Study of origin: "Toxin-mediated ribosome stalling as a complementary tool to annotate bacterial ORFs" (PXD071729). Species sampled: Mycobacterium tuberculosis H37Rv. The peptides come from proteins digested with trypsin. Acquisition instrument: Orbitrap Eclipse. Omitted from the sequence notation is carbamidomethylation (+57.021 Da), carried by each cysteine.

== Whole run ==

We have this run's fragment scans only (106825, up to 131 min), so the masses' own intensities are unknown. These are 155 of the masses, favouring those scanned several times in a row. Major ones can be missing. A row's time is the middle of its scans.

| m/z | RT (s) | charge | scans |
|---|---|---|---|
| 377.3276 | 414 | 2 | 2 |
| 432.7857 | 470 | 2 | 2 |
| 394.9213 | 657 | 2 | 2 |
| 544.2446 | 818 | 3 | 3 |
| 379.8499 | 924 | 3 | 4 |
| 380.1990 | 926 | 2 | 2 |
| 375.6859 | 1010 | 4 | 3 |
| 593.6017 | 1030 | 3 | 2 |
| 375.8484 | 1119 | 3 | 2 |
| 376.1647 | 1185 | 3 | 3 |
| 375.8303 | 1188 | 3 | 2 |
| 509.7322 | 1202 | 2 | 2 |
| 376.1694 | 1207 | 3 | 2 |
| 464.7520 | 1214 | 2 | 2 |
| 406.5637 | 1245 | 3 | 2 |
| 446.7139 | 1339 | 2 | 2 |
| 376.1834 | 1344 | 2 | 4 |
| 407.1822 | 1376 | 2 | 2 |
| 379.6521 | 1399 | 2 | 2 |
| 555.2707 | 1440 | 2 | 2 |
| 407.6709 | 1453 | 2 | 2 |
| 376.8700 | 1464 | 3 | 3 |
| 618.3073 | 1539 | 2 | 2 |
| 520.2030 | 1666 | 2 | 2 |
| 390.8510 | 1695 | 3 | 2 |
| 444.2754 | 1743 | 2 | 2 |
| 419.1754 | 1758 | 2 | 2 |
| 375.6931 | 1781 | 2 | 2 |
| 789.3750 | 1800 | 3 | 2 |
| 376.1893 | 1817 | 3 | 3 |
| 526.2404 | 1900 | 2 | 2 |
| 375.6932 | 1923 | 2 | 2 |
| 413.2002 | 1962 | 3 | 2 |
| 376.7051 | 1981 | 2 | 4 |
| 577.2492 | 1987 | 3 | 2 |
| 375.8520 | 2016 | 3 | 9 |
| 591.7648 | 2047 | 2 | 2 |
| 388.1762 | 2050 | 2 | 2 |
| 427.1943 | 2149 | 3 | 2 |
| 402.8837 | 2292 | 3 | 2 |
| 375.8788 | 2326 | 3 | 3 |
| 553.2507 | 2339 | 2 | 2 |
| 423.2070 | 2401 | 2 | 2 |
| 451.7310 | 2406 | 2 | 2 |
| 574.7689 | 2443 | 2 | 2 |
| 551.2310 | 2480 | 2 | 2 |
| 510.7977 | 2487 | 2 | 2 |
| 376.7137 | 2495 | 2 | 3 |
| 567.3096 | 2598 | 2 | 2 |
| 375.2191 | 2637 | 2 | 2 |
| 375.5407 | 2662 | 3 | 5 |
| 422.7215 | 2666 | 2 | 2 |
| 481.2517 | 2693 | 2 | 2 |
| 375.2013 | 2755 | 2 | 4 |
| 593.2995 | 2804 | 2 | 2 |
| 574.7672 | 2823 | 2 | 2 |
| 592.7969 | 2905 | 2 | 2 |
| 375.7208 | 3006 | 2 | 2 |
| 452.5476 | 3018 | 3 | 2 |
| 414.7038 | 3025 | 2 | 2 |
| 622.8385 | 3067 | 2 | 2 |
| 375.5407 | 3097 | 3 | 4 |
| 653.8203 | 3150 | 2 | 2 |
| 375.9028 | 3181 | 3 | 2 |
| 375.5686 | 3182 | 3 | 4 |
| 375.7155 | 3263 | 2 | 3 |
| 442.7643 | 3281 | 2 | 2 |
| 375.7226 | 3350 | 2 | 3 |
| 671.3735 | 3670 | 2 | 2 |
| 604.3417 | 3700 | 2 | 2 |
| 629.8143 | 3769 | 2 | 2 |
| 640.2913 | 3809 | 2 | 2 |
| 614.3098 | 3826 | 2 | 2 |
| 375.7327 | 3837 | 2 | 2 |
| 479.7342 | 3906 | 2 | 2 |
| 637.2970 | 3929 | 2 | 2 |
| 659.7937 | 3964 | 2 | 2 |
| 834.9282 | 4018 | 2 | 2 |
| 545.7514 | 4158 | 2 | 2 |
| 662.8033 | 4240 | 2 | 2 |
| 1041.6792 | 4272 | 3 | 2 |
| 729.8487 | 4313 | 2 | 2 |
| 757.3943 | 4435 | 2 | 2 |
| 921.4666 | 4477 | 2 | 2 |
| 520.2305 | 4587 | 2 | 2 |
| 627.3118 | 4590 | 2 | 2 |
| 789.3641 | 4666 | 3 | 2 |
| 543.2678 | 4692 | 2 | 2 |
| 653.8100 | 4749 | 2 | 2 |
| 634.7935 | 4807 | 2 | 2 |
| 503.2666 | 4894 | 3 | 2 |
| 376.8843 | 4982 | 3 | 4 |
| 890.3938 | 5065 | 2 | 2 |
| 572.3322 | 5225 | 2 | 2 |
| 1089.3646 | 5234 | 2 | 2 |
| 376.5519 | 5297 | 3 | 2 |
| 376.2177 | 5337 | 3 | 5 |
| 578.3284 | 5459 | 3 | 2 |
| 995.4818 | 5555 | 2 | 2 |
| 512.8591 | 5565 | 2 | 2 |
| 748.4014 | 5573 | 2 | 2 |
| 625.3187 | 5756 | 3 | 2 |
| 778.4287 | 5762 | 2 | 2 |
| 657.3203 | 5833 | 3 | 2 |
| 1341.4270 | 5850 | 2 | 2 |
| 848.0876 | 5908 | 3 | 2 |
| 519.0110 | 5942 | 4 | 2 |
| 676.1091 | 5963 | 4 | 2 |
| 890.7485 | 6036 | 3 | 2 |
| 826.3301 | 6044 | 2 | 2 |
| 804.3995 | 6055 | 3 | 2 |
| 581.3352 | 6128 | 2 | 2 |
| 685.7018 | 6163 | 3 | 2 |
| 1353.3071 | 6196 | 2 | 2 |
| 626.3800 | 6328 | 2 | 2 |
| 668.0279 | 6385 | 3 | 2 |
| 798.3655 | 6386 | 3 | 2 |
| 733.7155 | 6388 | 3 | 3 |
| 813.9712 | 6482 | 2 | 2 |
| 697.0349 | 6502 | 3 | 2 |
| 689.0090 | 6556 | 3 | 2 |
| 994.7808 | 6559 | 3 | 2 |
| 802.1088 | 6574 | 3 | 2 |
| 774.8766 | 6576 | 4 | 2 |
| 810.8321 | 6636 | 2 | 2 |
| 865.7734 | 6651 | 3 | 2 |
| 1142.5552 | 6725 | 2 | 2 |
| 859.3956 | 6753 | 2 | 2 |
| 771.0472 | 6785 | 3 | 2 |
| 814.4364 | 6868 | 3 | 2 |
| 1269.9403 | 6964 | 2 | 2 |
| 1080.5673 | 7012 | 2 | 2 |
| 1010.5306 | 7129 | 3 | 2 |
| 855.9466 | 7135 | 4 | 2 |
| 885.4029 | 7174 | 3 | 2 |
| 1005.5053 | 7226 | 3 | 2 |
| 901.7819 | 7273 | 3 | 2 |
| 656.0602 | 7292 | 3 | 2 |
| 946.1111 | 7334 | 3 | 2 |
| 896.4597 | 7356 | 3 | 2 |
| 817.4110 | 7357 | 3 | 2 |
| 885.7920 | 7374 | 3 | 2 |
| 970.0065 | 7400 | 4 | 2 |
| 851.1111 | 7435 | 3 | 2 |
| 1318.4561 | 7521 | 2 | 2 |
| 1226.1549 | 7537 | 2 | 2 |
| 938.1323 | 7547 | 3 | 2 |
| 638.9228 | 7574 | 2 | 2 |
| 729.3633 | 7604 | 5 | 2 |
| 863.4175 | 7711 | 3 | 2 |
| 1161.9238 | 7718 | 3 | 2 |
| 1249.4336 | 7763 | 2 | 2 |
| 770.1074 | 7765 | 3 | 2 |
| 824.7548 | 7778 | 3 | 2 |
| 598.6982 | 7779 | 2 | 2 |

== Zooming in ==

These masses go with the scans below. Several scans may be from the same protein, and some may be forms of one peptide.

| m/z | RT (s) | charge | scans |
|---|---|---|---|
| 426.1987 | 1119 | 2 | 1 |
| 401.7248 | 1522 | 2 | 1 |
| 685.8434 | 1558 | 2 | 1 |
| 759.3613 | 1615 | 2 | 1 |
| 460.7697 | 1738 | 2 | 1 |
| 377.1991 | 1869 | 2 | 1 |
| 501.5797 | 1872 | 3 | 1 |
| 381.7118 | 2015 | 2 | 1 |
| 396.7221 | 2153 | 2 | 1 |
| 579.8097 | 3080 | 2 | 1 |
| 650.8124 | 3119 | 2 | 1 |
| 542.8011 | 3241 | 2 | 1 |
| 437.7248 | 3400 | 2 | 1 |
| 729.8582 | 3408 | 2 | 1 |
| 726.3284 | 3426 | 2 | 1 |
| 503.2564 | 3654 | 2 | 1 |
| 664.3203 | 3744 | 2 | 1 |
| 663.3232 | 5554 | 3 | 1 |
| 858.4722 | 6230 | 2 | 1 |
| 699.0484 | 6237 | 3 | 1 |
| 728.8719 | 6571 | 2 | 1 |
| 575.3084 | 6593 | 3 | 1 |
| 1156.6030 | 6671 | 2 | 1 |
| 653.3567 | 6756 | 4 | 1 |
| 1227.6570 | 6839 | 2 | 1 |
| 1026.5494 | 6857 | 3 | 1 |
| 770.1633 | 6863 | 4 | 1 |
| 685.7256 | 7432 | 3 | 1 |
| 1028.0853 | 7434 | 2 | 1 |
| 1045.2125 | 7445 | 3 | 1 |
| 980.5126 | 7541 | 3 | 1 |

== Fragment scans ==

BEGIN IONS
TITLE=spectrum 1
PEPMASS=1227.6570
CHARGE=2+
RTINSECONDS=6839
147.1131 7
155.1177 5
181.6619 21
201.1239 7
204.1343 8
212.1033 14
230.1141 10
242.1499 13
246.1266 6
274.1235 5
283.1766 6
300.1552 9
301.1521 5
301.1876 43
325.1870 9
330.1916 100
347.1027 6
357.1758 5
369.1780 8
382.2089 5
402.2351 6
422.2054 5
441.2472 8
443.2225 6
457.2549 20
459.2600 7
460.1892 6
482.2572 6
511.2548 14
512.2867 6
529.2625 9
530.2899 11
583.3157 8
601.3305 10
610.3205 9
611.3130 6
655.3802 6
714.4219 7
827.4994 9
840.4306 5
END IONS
Matches:
1. ADIQTVCLGQAASAAAVLLAAGTPGK [0.90]
Fragment annotation: 147.1131 is y1 | 204.1343 is y2 | 301.1876 is y3 | 402.2351 is y4 | 459.2600 is y5 | 530.2899 is y6 | 601.3305 is y7 | 714.4219 is y8 | 827.4994 is y9 | 300.1552 is b3 | 529.2625 is b5 | 283.1766 is y3-H2O | 441.2472 is y5-H2O | 512.2867 is y6-H2O | 583.3157 is y7-H2O | 511.2548 is b5-H2O | 610.3205 is b6-H2O | 212.1033 is int AAS-H2O | 230.1141 is int AAS | 242.1499 is int AAV | 301.1521 is int AASA | 357.1758 is int DIQ

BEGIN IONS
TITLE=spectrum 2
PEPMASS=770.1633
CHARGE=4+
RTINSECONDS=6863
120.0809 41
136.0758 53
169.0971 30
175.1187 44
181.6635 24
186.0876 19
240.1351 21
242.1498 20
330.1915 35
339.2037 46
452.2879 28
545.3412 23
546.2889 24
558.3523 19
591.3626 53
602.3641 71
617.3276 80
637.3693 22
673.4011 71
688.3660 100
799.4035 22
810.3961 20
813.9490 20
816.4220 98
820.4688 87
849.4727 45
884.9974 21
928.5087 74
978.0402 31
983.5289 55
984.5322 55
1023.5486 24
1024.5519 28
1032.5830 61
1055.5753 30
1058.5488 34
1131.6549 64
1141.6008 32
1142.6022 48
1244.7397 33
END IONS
Matches:
1. VLIHQPSLSGVIQGQFSDLEIQAAEIER [0.90]
Fragment annotation: 175.1187 is y1 | 546.2889 is y4 | 617.3276 is y5 | 688.3660 is y6 | 816.4220 is y7 | 1058.5488 is y9 | 591.3626 is b5 | 1032.5830 is b10 | 1131.6549 is b11 | 1244.7397 is b12 | 799.4035 is y7-NH3 | 120.0809 is imm(F)

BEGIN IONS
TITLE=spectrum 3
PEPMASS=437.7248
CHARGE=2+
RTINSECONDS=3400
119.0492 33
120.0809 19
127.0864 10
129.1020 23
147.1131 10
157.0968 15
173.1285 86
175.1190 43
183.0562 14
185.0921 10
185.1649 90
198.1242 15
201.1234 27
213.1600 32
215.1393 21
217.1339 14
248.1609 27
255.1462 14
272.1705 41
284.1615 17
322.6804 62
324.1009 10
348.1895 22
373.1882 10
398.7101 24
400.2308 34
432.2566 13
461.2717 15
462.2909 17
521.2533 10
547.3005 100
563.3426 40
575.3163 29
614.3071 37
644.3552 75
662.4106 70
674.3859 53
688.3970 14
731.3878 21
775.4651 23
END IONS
Matches:
1. (ac)-TSPFQPR [0.99]
Fragment annotation: 175.1190 is y1 | 272.1705 is y2 | 400.2308 is y3 | 547.3005 is y4 | 644.3552 is y5 | 322.6804 is y5^2 | 731.3878 is y6 | 255.1462 is y2-NH3 | 373.1882 is int PFQ | 120.0809 is imm(F)

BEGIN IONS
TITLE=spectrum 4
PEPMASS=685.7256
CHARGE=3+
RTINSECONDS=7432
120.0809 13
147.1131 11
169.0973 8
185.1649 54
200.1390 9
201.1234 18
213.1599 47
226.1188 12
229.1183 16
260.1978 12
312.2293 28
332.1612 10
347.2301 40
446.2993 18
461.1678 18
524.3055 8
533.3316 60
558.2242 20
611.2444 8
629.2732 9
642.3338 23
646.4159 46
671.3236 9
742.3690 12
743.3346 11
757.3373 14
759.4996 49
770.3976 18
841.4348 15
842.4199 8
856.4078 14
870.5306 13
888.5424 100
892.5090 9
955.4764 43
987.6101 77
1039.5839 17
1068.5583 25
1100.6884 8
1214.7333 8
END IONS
Matches:
1. VLVVDDEANIVELLSVSLK [0.99]
Fragment annotation: 147.1131 is y1 | 260.1978 is y2 | 347.2301 is y3 | 446.2993 is y4 | 533.3316 is y5 | 646.4159 is y6 | 759.4996 is y7 | 888.5424 is y8 | 987.6101 is y9 | 1100.6884 is y10 | 1214.7333 is y11 | 213.1599 is b2 | 312.2293 is b3 | 770.3976 is b7 | 841.4348 is b8 | 955.4764 is b9 | 1068.5583 is b10 | 870.5306 is y8-H2O | 185.1649 is a2 | 201.1234 is int LS | 229.1183 is int VE

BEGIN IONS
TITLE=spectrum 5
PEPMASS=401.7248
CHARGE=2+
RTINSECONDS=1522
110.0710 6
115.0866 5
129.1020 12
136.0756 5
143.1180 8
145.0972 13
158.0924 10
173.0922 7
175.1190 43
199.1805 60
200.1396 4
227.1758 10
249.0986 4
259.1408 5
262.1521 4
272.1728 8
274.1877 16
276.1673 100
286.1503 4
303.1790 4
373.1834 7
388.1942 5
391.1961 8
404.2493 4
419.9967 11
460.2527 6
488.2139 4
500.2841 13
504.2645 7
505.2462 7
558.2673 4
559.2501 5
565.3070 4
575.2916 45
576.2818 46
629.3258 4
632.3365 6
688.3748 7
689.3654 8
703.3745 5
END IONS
Matches:
1. ILDAQSR [0.50]
2. none of these [0.50]
Fragment annotation: 175.1190 is y1 | 262.1521 is y2 | 576.2818 is y5 | 689.3654 is y6 | 227.1758 is b2 | 158.0924 is y1-NH3 | 373.1834 is y3-NH3 | 558.2673 is y5-H2O | 559.2501 is y5-NH3 | 199.1805 is a2

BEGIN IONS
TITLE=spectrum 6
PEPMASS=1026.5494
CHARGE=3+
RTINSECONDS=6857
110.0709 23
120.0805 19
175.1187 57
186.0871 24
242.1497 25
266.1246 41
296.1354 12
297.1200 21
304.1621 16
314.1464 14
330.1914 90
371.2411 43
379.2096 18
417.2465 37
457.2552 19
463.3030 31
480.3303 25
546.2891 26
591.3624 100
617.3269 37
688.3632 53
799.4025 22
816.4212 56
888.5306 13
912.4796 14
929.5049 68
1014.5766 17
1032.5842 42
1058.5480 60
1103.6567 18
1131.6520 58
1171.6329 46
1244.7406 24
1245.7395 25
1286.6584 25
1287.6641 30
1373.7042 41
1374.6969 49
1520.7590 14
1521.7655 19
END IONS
Same neutral mass as scan 2, at another charge and at about the same time. The peaks in common include that scan's b11, b12, y1, y4, y5, y6, y7 and y9.
Matches:
1. VLIHQPSLSGVIQGQFSDLEIQAAEIER [0.99]
Fragment annotation: 175.1187 is y1 | 304.1621 is y2 | 417.2465 is y3 | 546.2891 is y4 | 617.3269 is y5 | 688.3632 is y6 | 816.4212 is y7 | 929.5049 is y8 | 1058.5480 is y9 | 1171.6329 is y10 | 1286.6584 is y11 | 1520.7590 is y13 | 463.3030 is b4 | 591.3624 is b5 | 888.5306 is b8 | 1032.5842 is b10 | 1131.6520 is b11 | 1244.7406 is b12 | 799.4025 is y7-NH3 | 912.4796 is y8-NH3 | 1014.5766 is b10-H2O | 1103.6567 is a11 | 186.0871 is int QG | 242.1497 is int IQ | 266.1246 is int HQ | 314.1464 is int QGQ | 379.2096 is int IHQ | 110.0709 is imm(H) | 120.0805 is imm(F) | 1245.7395 is b12 13C | 1287.6641 is y11 13C | 1521.7655 is y13 13C

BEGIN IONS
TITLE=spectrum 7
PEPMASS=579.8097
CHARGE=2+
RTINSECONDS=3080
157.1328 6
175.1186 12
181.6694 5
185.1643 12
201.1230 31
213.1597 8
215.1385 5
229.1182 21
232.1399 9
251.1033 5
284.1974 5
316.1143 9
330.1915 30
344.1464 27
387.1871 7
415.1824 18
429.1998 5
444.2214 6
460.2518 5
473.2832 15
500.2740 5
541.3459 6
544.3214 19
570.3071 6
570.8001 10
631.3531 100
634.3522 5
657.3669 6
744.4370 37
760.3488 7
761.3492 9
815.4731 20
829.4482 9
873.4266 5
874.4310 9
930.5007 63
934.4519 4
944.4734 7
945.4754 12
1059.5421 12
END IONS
Matches:
1. VEDAISAGQIR [0.99]
Fragment annotation: 175.1186 is y1 | 473.2832 is y4 | 544.3214 is y5 | 631.3531 is y6 | 744.4370 is y7 | 815.4731 is y8 | 930.5007 is y9 | 1059.5421 is y10 | 229.1182 is b2 | 344.1464 is b3 | 415.1824 is b4 | 201.1230 is a2 | 387.1871 is a4 | 570.8001 is prec-H2O^2 | 316.1143 is int EDA | 429.1998 is int EDAI

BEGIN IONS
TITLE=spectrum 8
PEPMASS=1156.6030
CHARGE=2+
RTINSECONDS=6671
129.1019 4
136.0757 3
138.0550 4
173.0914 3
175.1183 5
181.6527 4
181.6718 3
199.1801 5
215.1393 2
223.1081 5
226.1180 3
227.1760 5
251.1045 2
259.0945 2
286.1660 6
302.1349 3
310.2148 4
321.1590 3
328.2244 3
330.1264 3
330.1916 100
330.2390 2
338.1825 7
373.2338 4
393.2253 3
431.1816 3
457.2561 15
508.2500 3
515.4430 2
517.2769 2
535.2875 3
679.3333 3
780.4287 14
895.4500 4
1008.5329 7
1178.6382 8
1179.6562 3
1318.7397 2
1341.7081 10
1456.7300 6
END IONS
Matches:
1. ILTAEEAKDYGIIDTVLEYR [0.99]
Fragment annotation: 175.1183 is y1 | 338.1825 is y2 | 780.4287 is y6 | 895.4500 is y7 | 1008.5329 is y8 | 1178.6382 is y10 | 1341.7081 is y11 | 1456.7300 is y12 | 227.1760 is b2 | 328.2244 is b3 | 321.1590 is y2-NH3 | 310.2148 is b3-H2O | 199.1801 is a2 | 302.1349 is int TAE | 136.0757 is imm(Y)

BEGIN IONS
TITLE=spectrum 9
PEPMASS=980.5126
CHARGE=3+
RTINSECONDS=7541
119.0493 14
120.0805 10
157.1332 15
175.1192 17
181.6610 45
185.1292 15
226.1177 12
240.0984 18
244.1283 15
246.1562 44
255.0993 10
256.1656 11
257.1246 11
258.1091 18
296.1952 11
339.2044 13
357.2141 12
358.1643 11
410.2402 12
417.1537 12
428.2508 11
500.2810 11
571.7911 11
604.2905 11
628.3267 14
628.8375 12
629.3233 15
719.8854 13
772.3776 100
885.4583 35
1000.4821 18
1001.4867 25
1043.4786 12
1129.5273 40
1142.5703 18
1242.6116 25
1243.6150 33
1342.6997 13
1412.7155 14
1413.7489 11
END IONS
Matches:
1. ALATAAESAEQVLVTAAVLEDIPAGWDAR via the M+1 peak [0.99]
Fragment annotation: 175.1192 is y1 | 246.1562 is y2 | 604.2905 is y5 | 772.3776 is y7 | 885.4583 is y8 | 1000.4821 is y9 | 1129.5273 is y10 | 1242.6116 is y11 | 1412.7155 is y13 | 185.1292 is b2 | 256.1656 is b3 | 357.2141 is b4 | 428.2508 is b5 | 628.3267 is b7 | 1142.5703 is b12 | 339.2044 is b4-H2O | 410.2402 is b5-H2O | 157.1332 is a2 | 226.1177 is int PAG | 240.0984 is int EQ-H2O | 244.1283 is int ATA | 258.1091 is int EQ | 1001.4867 is y9 13C | 1243.6150 is y11 13C

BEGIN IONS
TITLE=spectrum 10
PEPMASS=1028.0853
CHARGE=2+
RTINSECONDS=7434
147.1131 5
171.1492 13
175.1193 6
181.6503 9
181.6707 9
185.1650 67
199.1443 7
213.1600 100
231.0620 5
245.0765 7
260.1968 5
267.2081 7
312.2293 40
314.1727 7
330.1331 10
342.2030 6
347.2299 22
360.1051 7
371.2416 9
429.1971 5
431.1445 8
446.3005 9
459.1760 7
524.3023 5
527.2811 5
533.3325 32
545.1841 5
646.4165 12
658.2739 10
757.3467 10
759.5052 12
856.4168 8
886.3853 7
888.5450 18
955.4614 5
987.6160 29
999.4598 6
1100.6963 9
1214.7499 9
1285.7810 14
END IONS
The same neutral mass as scan 4, in a different charge state and at about the same time. Shared peaks include scan 4's y4, y5, y6, y7, y8, y9, y10 and y11.
Matches:
1. VLVVDDEANIVELLSVSLK [0.99]
Fragment annotation: 147.1131 is y1 | 260.1968 is y2 | 347.2299 is y3 | 446.3005 is y4 | 533.3325 is y5 | 646.4165 is y6 | 759.5052 is y7 | 888.5450 is y8 | 987.6160 is y9 | 1100.6963 is y10 | 1214.7499 is y11 | 1285.7810 is y12 | 213.1600 is b2 | 312.2293 is b3 | 185.1650 is a2 | 171.1492 is int VV-CO | 199.1443 is int VV | 231.0620 is int DD | 245.0765 is int DE | 314.1727 is int VVD | 330.1331 is int VDD | 342.2030 is int IVE | 360.1051 is int DDE | 429.1971 is int VVDD | 431.1445 is int DDEA | 459.1760 is int VDDE

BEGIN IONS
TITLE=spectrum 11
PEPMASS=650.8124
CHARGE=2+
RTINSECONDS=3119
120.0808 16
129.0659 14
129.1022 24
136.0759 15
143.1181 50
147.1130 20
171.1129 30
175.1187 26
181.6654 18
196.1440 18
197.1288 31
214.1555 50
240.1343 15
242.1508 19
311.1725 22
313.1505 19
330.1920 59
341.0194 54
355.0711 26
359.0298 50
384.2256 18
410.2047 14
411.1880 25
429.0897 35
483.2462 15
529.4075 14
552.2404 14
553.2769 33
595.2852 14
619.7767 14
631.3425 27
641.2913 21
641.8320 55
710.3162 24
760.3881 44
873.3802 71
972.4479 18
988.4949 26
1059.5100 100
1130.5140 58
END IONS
Matches:
1. AVASVYDEYQR [0.99]
Fragment annotation: 175.1187 is y1 | 595.2852 is y4 | 710.3162 is y5 | 873.3802 is y6 | 972.4479 is y7 | 1130.5140 is y9 | 171.1129 is b2 | 242.1508 is b3 | 311.1725 is b4-H2O | 143.1181 is a2 | 214.1555 is a3 | 136.0759 is imm(Y)

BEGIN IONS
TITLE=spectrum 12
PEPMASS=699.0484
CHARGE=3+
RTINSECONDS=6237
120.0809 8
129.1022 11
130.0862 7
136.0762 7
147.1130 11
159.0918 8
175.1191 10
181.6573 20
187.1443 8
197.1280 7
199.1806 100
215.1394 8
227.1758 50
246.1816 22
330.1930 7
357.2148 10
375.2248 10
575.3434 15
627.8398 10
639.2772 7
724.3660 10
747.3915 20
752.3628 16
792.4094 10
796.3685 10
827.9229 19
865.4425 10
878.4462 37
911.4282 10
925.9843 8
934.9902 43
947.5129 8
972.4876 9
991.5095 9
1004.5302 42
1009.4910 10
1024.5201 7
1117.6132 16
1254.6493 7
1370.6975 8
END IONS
Matches:
1. LILTADVDHLGSIGDTVEVK [0.99]
Fragment annotation: 147.1130 is y1 | 246.1816 is y2 | 375.2248 is y3 | 575.3434 is y5 | 747.3915 is y7 | 947.5129 is y9 | 1004.5302 is y10 | 1117.6132 is y11 | 627.8398 is y12^2 | 792.4094 is y15^2 | 827.9229 is y16^2 | 878.4462 is y17^2 | 934.9902 is y18^2 | 227.1758 is b2 | 129.1022 is y1-H2O | 130.0862 is y1-NH3 | 357.2148 is y3-H2O | 925.9843 is y18-H2O^2 | 199.1806 is a2 | 187.1443 is int LT-CO | 197.1280 is int LT-H2O | 215.1394 is int LT

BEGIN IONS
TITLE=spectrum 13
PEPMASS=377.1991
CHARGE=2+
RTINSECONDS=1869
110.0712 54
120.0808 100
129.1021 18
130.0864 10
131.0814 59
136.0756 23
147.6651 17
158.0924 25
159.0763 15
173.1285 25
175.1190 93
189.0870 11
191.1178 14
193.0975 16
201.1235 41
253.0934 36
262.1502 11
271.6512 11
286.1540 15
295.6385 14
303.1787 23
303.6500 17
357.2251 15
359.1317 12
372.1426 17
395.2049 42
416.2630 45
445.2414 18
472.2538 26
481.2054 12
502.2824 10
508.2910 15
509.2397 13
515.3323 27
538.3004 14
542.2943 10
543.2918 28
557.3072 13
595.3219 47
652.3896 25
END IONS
Matches:
1. SASIGYR [0.98]
Fragment annotation: 175.1190 is y1 | 395.2049 is y3 | 508.2910 is y4 | 595.3219 is y5 | 159.0763 is b2 | 158.0924 is y1-NH3 | 131.0814 is a2 | 136.0756 is imm(Y)

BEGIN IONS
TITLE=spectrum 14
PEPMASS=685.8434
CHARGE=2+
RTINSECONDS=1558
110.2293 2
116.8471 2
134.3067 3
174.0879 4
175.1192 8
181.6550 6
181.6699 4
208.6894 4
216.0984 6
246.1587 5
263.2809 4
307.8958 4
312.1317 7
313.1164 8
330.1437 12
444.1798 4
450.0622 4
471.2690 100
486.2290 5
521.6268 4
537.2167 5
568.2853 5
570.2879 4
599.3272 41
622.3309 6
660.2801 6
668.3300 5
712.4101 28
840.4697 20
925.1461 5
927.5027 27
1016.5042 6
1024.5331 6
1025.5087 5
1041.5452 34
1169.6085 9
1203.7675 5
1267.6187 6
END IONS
Matches:
1. NSQNSQIQPQAR [0.99]
Fragment annotation: 175.1192 is y1 | 246.1587 is y2 | 471.2690 is y4 | 599.3272 is y5 | 712.4101 is y6 | 840.4697 is y7 | 927.5027 is y8 | 1041.5452 is y9 | 1169.6085 is y10 | 330.1437 is b3 | 444.1798 is b4 | 312.1317 is b3-H2O | 313.1164 is b3-NH3 | 174.0879 is a2 | 216.0984 is int SQ

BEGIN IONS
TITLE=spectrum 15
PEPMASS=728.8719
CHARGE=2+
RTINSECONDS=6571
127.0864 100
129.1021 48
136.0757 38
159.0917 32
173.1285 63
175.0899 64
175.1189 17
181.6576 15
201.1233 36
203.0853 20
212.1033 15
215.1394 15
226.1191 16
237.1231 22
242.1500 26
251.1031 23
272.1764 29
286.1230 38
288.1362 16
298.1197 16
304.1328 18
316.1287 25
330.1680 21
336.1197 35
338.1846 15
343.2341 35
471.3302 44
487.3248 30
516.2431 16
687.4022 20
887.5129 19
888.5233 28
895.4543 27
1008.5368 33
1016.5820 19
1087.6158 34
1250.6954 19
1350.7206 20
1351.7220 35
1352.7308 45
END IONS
Compared with scan 8, the neutral mass is about 855.46 Da lighter. Recurring here: that scan's y1, y2, y7 and y8.
Matches:
1. DYGIIDTVLEYR [0.90]
Fragment annotation: 175.1189 is y1 | 338.1846 is y2 | 895.4543 is y7 | 1008.5368 is y8 | 336.1197 is b3 | 251.1031 is a2 | 136.0757 is imm(Y)
Likely interfering peptide: AMTVEWITYAQSLTDKPVK, 3+, precursor 727.72. Ions: 203.0853 is b2 | 304.1328 is b3 | 343.2341 is y3 | 471.3302 is y4 | 687.4022 is y6 | 1350.7206 is y12

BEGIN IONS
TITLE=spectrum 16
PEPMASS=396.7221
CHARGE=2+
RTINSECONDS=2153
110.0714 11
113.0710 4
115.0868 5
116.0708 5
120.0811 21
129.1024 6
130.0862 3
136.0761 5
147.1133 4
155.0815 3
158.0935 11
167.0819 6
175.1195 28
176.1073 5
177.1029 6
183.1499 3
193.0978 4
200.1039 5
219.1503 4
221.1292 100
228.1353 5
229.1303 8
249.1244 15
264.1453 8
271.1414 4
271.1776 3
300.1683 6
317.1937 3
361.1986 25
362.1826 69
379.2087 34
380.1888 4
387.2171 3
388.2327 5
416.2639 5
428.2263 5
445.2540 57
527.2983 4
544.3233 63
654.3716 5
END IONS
Matches:
1. TFVGAAAR [0.99]
Fragment annotation: 175.1195 is y1 | 317.1937 is y3 | 388.2327 is y4 | 445.2540 is y5 | 544.3233 is y6 | 249.1244 is b2 | 158.0935 is y1-NH3 | 229.1303 is y2-NH3 | 300.1683 is y3-NH3 | 428.2263 is y5-NH3 | 527.2983 is y6-NH3 | 221.1292 is a2 | 200.1039 is int GAA | 228.1353 is int VGA | 271.1414 is int GAAA | 120.0811 is imm(F)

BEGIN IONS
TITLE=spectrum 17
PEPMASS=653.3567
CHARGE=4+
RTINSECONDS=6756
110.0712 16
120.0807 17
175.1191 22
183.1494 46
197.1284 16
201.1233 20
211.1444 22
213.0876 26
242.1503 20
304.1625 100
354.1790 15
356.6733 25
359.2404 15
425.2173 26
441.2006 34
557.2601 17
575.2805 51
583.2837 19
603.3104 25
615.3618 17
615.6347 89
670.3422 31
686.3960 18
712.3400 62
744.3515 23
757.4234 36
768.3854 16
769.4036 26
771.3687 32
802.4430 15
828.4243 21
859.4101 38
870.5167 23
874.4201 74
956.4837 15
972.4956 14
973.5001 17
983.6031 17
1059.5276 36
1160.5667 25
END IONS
Relative to scan 1, the neutral mass is about 156.10 Da heavier. Shifted by that mass: scan 1's y5 to 615.3618 (y6 here), y6 to 686.3960 (y7 here), y8 to 870.5167 (y9 here), y9 to 983.6031 (y10 here).
Matches:
1. ADIQTVCLGQAASAAAVLLAAGTPGKR [0.60]
2. none of these [0.40]
Fragment annotation: 175.1191 is y1 | 615.3618 is y6 | 686.3960 is y7 | 870.5167 is y9 | 983.6031 is y10

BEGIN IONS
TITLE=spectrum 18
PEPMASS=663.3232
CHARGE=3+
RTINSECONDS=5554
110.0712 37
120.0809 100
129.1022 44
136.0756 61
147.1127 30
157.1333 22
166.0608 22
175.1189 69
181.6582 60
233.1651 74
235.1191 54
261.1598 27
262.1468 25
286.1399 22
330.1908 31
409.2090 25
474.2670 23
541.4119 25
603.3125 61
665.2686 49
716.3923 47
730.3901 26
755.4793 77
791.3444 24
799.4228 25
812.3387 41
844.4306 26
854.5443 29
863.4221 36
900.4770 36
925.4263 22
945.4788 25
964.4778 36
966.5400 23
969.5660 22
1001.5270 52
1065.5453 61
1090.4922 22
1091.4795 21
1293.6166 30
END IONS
Matches:
1. FQGFEVYTATNGAQALDR [0.90]
Fragment annotation: 175.1189 is y1 | 474.2670 is y4 | 730.3901 is y7 | 844.4306 is y8 | 945.4788 is y9 | 120.0809 is imm(F) | 136.0756 is imm(Y)
Likely interfering peptide: AGLAAGQKPTAVIFGCADSR, 3+, precursor 664.01. Ions: 665.2686 is y6 | 812.3387 is y7 | 925.4263 is y8 | 966.5400 is b11

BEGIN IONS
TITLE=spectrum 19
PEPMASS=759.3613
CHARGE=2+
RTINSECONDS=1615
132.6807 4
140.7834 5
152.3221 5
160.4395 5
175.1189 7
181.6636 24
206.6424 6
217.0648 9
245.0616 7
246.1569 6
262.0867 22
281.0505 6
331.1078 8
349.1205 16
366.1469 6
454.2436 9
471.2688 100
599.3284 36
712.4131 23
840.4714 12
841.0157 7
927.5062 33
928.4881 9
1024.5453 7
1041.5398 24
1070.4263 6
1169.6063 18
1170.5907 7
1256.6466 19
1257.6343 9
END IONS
Compared with scan 14, the neutral mass is about 147.04 Da heavier. The peaks in common include scan 14's y2, y4, y5, y6, y7, y8, y9 and y10.
Matches:
1. M(ox)NSQNSQIQPQAR [0.99]
Fragment annotation: 175.1189 is y1 | 246.1569 is y2 | 471.2688 is y4 | 599.3284 is y5 | 712.4131 is y6 | 840.4714 is y7 | 927.5062 is y8 | 1041.5398 is y9 | 1169.6063 is y10 | 1256.6466 is y11 | 262.0867 is b2 | 349.1205 is b3 | 454.2436 is y4-NH3 | 245.0616 is b2-NH3 | 331.1078 is b3-H2O

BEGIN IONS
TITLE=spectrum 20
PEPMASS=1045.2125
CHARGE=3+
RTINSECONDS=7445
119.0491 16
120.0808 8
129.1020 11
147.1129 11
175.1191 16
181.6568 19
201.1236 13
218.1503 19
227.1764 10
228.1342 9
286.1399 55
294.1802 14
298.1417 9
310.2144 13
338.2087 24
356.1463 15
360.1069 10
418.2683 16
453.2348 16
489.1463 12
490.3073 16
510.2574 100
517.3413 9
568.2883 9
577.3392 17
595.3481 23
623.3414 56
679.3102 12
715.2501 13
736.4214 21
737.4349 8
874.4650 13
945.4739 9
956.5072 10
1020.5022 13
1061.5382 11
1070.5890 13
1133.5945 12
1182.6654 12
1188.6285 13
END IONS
Matches:
1. (pyro)-QLLDGLLLVSGNDAANTLAHM(ox)LGGQDVTVAK [0.90]
Fragment annotation: 147.1129 is y1 | 218.1503 is y2 | 418.2683 is y4 | 517.3413 is y5 | 874.4650 is y9 | 338.2087 is b3 | 453.2348 is b4 | 510.2574 is b5 | 623.3414 is b6 | 736.4214 is b7 | 129.1020 is y1-H2O | 201.1236 is y2-NH3 | 1070.5890 is y11-CH4SO | 310.2144 is a3 | 595.3481 is a6 | 227.1764 is int LL | 228.1342 is int LGG | 286.1399 is int LDG

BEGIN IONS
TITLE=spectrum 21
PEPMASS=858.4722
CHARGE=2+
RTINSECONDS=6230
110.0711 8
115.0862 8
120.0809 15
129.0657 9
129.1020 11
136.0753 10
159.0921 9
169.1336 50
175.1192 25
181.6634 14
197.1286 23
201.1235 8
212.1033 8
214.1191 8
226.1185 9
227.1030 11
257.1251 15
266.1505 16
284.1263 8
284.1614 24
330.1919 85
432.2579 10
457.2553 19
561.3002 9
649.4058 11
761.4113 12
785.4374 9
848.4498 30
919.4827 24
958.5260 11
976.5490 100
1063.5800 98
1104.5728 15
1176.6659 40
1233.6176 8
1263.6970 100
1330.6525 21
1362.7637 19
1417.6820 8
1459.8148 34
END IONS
Matches:
1. AGQPVSLSPTEFTLLR [0.99]
Fragment annotation: 175.1192 is y1 | 649.4058 is y5 | 976.5490 is y8 | 1063.5800 is y9 | 1176.6659 is y10 | 1263.6970 is y11 | 1362.7637 is y12 | 1459.8148 is y13 | 129.0657 is b2 | 257.1251 is b3 | 785.4374 is y14-H2O^2 | 169.1336 is int PV-CO | 197.1286 is int PV | 201.1235 is int SL | 226.1185 is int QP | 266.1505 is int PVS-H2O | 284.1614 is int PVS | 120.0809 is imm(F)
Likely interfering peptide: AAAAELADWMQSPEGQASSLESIGR, 3+, precursor 859.07. Ions: 214.1191 is b3 | 432.2579 is y4 | 561.3002 is y5 | 761.4113 is y7 | 848.4498 is y8 | 919.4827 is y9 | 1104.5728 is y11 | 1233.6176 is y12

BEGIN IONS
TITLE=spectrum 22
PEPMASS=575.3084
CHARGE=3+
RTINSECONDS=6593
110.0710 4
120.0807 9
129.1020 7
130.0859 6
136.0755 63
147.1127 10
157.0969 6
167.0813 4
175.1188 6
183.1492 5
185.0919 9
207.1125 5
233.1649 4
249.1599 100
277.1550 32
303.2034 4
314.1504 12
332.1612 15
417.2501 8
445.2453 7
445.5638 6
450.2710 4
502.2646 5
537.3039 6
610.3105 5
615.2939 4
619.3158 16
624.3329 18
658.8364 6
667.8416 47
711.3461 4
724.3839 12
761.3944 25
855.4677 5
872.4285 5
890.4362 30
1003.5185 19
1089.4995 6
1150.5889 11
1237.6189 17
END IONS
Matches:
1. YILPSFIEHSSFGVK [0.99]
Fragment annotation: 147.1127 is y1 | 303.2034 is y3 | 450.2710 is y4 | 537.3039 is y5 | 624.3329 is y6 | 761.3944 is y7 | 890.4362 is y8 | 1003.5185 is y9 | 502.2646 is y9^2 | 1150.5889 is y10 | 1237.6189 is y11 | 619.3158 is y11^2 | 667.8416 is y12^2 | 445.5638 is y12^3 | 724.3839 is y13^2 | 277.1550 is b2 | 129.1020 is y1-H2O | 130.0859 is y1-NH3 | 872.4285 is y8-H2O | 610.3105 is y11-H2O^2 | 658.8364 is y12-H2O^2 | 249.1599 is a2 | 157.0969 is int GV | 167.0813 is int PS-H2O | 185.0919 is int PS | 314.1504 is int PSF-H2O | 332.1612 is int PSF | 445.2453 is int LPSF | 711.3461 is int PSFIEH | 110.0710 is imm(H) | 120.0807 is imm(F) | 136.0755 is imm(Y)

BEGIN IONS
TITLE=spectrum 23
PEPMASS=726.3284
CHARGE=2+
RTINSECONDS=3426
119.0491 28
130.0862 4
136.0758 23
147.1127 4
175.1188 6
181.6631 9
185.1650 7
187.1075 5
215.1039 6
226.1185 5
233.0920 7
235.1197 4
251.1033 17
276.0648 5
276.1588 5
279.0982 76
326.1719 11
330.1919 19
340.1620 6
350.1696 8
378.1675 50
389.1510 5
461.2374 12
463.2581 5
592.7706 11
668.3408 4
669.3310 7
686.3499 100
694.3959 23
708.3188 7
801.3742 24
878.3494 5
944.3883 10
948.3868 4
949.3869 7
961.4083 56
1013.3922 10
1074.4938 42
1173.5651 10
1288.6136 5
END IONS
Matches:
1. YDVLCDPQNAEK [0.99]
Fragment annotation: 147.1127 is y1 | 276.1588 is y2 | 461.2374 is y4 | 686.3499 is y6 | 801.3742 is y7 | 961.4083 is y8 | 1074.4938 is y9 | 1173.5651 is y10 | 279.0982 is b2 | 378.1675 is b3 | 130.0862 is y1-NH3 | 668.3408 is y6-H2O | 944.3883 is y8-NH3 | 251.1033 is a2 | 350.1696 is a3 | 187.1075 is int DV-CO | 215.1039 is int DV | 226.1185 is int PQ | 276.0648 is int CD | 340.1620 is int PQN | 389.1510 is int LCD | 136.0758 is imm(Y)

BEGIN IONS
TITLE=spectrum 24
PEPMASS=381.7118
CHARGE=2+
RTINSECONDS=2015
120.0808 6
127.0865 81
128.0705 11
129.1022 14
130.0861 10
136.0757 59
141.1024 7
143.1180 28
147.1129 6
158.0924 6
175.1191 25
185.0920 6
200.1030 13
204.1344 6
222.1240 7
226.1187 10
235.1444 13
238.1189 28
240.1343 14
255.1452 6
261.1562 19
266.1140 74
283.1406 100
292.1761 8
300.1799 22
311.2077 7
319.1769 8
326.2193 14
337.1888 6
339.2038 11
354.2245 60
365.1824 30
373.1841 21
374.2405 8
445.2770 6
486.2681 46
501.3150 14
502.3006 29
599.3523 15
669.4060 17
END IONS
Matches:
1. YPGAIGGK [0.50]
2. YPGALGGK [0.50]
Fragment annotation for the first candidate: 147.1129 is y1 | 204.1344 is y2 | 261.1562 is y3 | 374.2405 is y4 | 445.2770 is y5 | 502.3006 is y6 | 599.3523 is y7 | 300.1799 is y7^2 | 129.1022 is y1-H2O | 130.0861 is y1-NH3 | 226.1187 is int PGA | 339.2038 is int PGAI | 136.0757 is imm(Y)

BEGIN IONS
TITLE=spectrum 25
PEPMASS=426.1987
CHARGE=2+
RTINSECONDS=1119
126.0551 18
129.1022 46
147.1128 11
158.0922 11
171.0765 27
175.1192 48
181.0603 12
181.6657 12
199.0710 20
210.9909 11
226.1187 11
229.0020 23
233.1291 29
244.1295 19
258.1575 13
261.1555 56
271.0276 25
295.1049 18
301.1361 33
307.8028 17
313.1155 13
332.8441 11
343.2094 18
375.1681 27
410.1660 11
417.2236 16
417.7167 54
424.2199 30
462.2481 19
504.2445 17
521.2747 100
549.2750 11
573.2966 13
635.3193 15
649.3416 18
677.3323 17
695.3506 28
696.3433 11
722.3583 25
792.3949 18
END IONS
Matches:
1. ESNPYNK [0.99]
Fragment annotation: 147.1128 is y1 | 261.1555 is y2 | 424.2199 is y3 | 521.2747 is y4 | 635.3193 is y5 | 722.3583 is y6 | 129.1022 is y1-H2O | 244.1295 is y2-NH3 | 504.2445 is y4-NH3 | 199.0710 is b2-H2O | 313.1155 is b3-H2O | 410.1660 is b4-H2O | 375.1681 is int NPY

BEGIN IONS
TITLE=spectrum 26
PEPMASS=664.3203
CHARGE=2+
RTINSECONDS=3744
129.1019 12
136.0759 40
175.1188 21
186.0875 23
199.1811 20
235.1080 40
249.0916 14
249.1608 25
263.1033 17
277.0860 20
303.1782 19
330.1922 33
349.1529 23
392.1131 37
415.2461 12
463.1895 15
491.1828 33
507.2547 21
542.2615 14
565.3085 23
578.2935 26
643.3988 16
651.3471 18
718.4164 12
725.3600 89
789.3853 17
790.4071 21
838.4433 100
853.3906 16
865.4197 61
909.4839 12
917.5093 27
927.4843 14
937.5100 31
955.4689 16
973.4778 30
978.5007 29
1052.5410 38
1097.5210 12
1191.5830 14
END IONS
Matches:
1. DFSSTM(ox)QLVAGR [0.90]
Fragment annotation: 175.1188 is y1 | 303.1782 is y3 | 643.3988 is y6 | 978.5007 is y9 | 263.1033 is b2 | 235.1080 is a2
Likely interfering peptide: M(ox)EDVIFAGTSSR, 2+, precursor 664.81. Ions: 277.0860 is b2 | 392.1131 is b3 | 491.1828 is b4 | 507.2547 is y5 | 578.2935 is y6 | 725.3600 is y7 | 838.4433 is y8 | 937.5100 is y9 | 1052.5410 is y10

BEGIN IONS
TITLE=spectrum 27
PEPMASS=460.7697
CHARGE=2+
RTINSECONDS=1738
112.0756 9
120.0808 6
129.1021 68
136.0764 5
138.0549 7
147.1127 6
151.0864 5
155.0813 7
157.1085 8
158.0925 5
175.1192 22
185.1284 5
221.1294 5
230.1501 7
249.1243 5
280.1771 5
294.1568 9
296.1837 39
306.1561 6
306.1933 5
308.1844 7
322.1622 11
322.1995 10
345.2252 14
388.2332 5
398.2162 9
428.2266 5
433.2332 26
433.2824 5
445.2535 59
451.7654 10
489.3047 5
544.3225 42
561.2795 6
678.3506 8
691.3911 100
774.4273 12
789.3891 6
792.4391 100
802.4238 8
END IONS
Against scan 16, the neutral mass is about 128.10 Da heavier. Recurring here: that scan's y1, y4, y5 and y6.
Matches:
1. KTFVGAAAR [0.99]
Fragment annotation: 175.1192 is y1 | 388.2332 is y4 | 445.2535 is y5 | 544.3225 is y6 | 691.3911 is y7 | 792.4391 is y8 | 230.1501 is b2 | 157.1085 is y1-H2O | 158.0925 is y1-NH3 | 428.2266 is y5-NH3 | 774.4273 is y8-H2O | 451.7654 is prec-H2O^2 | 221.1294 is int TF-CO | 249.1243 is int TF | 120.0808 is imm(F)

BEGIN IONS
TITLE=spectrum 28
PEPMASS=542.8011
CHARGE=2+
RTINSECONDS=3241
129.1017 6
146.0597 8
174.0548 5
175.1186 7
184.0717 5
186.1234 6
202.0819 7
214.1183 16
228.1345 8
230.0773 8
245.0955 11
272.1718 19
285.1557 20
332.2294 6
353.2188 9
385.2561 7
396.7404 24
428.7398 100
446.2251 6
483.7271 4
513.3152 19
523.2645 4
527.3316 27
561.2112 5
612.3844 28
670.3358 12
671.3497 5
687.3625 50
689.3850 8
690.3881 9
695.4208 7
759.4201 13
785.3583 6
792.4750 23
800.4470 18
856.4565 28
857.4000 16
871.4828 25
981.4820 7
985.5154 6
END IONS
Matches:
1. VNAICPGVVR [0.99]
Fragment annotation: 175.1186 is y1 | 527.3316 is y5 | 687.3625 is y6 | 800.4470 is y7 | 871.4828 is y8 | 985.5154 is y9 | 214.1183 is b2 | 285.1557 is b3 | 670.3358 is y6-NH3 | 186.1234 is a2 | 353.2188 is int PGVV
Likely interfering peptide: NDPM(ox)VQIPR, 2+, precursor 543.27. Ions: 230.0773 is b2 | 272.1718 is y2 | 385.2561 is y3 | 513.3152 is y4 | 612.3844 is y5 | 759.4201 is y6

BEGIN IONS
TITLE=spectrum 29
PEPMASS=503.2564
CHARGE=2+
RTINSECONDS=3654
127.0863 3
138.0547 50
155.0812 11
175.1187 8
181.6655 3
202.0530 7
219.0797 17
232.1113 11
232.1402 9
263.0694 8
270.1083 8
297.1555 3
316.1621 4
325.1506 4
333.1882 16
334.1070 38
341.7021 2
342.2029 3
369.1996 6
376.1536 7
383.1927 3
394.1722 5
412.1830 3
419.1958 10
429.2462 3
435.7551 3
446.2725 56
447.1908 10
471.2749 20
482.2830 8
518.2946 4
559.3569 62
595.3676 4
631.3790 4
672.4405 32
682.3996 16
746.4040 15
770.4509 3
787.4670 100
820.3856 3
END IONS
Matches:
1. CVDLTLER [0.90]
Fragment annotation: 175.1187 is y1 | 518.2946 is y4 | 631.3790 is y5 | 746.4040 is y6 | 232.1113 is a2
Likely interfering peptide: AM(ox)DLILTGR, 2+, precursor 503.27. Ions: 219.0797 is b2 | 232.1402 is y2 | 333.1882 is y3 | 334.1070 is b3 | 446.2725 is y4 | 447.1908 is b4 | 559.3569 is y5 | 672.4405 is y6 | 787.4670 is y7

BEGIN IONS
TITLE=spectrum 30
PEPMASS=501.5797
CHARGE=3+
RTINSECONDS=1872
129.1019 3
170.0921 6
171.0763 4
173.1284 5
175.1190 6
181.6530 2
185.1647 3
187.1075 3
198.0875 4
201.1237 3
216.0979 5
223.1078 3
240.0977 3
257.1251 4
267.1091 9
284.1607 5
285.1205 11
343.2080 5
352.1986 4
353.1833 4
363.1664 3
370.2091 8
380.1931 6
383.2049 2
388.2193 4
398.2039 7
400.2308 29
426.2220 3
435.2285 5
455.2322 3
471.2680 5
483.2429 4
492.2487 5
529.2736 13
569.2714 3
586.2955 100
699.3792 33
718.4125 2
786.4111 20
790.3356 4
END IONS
Matches:
1. MNSQNSQIQPQAR via the M+1 peak [0.35]
2. QFDLDAGIGDAPQR [0.20]
3. none of these [0.45]
Fragment annotation for the first candidate: 175.1190 is y1 | 471.2680 is y4

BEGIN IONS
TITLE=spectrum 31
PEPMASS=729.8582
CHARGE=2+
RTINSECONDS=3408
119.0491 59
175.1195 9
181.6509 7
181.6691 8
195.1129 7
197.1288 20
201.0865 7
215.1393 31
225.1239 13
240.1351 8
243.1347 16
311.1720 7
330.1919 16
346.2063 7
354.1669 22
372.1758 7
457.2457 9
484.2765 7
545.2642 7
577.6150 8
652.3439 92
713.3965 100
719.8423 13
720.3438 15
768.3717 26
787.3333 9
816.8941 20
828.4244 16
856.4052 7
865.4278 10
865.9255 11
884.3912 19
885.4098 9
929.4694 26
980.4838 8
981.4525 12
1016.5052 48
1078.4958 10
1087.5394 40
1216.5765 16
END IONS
Matches:
1. ELEASTDPQELAR [0.99]
Fragment annotation: 175.1195 is y1 | 713.3965 is y6 | 828.4244 is y7 | 929.4694 is y8 | 1016.5052 is y9 | 1087.5394 is y10 | 1216.5765 is y11 | 243.1347 is b2 | 372.1758 is b3 | 225.1239 is b2-H2O | 354.1669 is b3-H2O | 215.1393 is a2 | 201.0865 is int EA

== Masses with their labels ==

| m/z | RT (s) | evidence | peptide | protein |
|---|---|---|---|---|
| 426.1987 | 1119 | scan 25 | ESNPYNK | clpP2 |
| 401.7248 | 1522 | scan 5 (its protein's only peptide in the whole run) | ILDAQSR (uncertain) | pssA, if the peptide is right (rests on one peptide) |
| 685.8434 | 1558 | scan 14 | NSQNSQIQPQAR | clpP2 |
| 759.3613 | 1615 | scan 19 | M(ox)NSQNSQIQPQAR | clpP2 |
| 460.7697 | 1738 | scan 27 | KTFVGAAAR | dacB2 |
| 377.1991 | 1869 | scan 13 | SASIGYR | recF |
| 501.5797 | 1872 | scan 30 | MNSQNSQIQPQAR via the M+1 peak (only a guess) | clpP2, if the peptide is right |
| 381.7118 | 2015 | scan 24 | YPGAIGGK (I or L uncertain) | dacB2 (or a close relative) |
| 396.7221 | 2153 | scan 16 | TFVGAAAR | dacB2 |
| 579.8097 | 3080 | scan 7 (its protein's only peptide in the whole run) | VEDAISAGQIR | DUF4411 family protein (I6Y0Y0) (rests on one peptide) |
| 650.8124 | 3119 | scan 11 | AVASVYDEYQR | uvrD1 |
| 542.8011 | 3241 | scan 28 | VNAICPGVVR | fabG5 |
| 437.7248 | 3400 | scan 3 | (ac)-TSPFQPR | Probable transmembrane protein (O50451) |
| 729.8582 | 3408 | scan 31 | ELEASTDPQELAR | uvrD1 |
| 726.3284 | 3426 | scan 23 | YDVLCDPQNAEK | Probable transmembrane protein (O50451) |
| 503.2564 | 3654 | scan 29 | CVDLTLER | fabG5 |
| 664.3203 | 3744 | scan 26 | DFSSTM(ox)QLVAGR | Probable transmembrane protein (O50451) |
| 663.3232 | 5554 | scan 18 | FQGFEVYTATNGAQALDR | phoP |
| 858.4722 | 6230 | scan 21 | AGQPVSLSPTEFTLLR | phoP |
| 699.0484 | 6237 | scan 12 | LILTADVDHLGSIGDTVEVK | rplI |
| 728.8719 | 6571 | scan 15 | DYGIIDTVLEYR | clpP2 |
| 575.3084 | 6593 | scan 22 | YILPSFIEHSSFGVK | clpP2 |
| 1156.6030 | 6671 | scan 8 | ILTAEEAKDYGIIDTVLEYR | clpP2 |
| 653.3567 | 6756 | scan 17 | ADIQTVCLGQAASAAAVLLAAGTPGKR (uncertain) | clpP2, if the peptide is right |
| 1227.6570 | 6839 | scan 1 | ADIQTVCLGQAASAAAVLLAAGTPGK | clpP2 |
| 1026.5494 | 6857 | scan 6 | VLIHQPSLSGVIQGQFSDLEIQAAEIER | clpP2 |
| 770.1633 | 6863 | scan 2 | VLIHQPSLSGVIQGQFSDLEIQAAEIER | clpP2 |
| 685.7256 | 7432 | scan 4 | VLVVDDEANIVELLSVSLK | phoP |
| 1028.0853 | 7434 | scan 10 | VLVVDDEANIVELLSVSLK | phoP |
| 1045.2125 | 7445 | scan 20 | (pyro)-QLLDGLLLVSGNDAANTLAHM(ox)LGGQDVTVAK | dacB2 |
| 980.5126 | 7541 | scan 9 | ALATAAESAEQVLVTAAVLEDIPAGWDAR via the M+1 peak | recF |

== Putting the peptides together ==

- Scans 1, 2, 6, 8, 14, 15, 19, 22 and 25: 8 peptides of ATP-dependent Clp protease proteolytic subunit 2 (clpP2, P9WPC3). These scans cover residues 1-35, 98-123, 132-159 and 188-207 of its 214 residues. Scans 17 and 30 may belong here too.
- Scans 3, 23 and 26: 3 peptides of Probable transmembrane protein (Rv1234, O50451). These scans cover residues 2-8 and 142-165 of its 175 residues.
- Scans 4, 10, 18 and 21: 3 peptides of Possible two component system response transcriptional positive regulator PhoP (phoP, P71814). These scans cover residues 23-59 and 168-183 of its 247 residues.
- Scans 9 and 13: 2 peptides of DNA replication and repair protein RecF (recF, P9WHI9). These scans cover residues 225-231 and 338-366 of its 385 residues.
- Scans 11 and 31: 2 peptides of ATP-dependent DNA helicase UvrD1 (uvrD1, P9WMQ1). These scans cover residues 187-197 and 520-532 of its 771 residues.
- Scans 16, 20, 24 and 27: 4 peptides of D-alanyl-D-alanine carboxypeptidase DacB2 (dacB2, I6Y204). These scans cover residues 115-145, 223-230 and 239-247 of its 291 residues. 1 of the peptides could also come from a close relative.
- Scans 28 and 29: 2 peptides of Probable short-chain type dehydrogenase/reductase (fabG5, I6YEB6). These scans cover residues 72-79 and 179-188 of its 260 residues.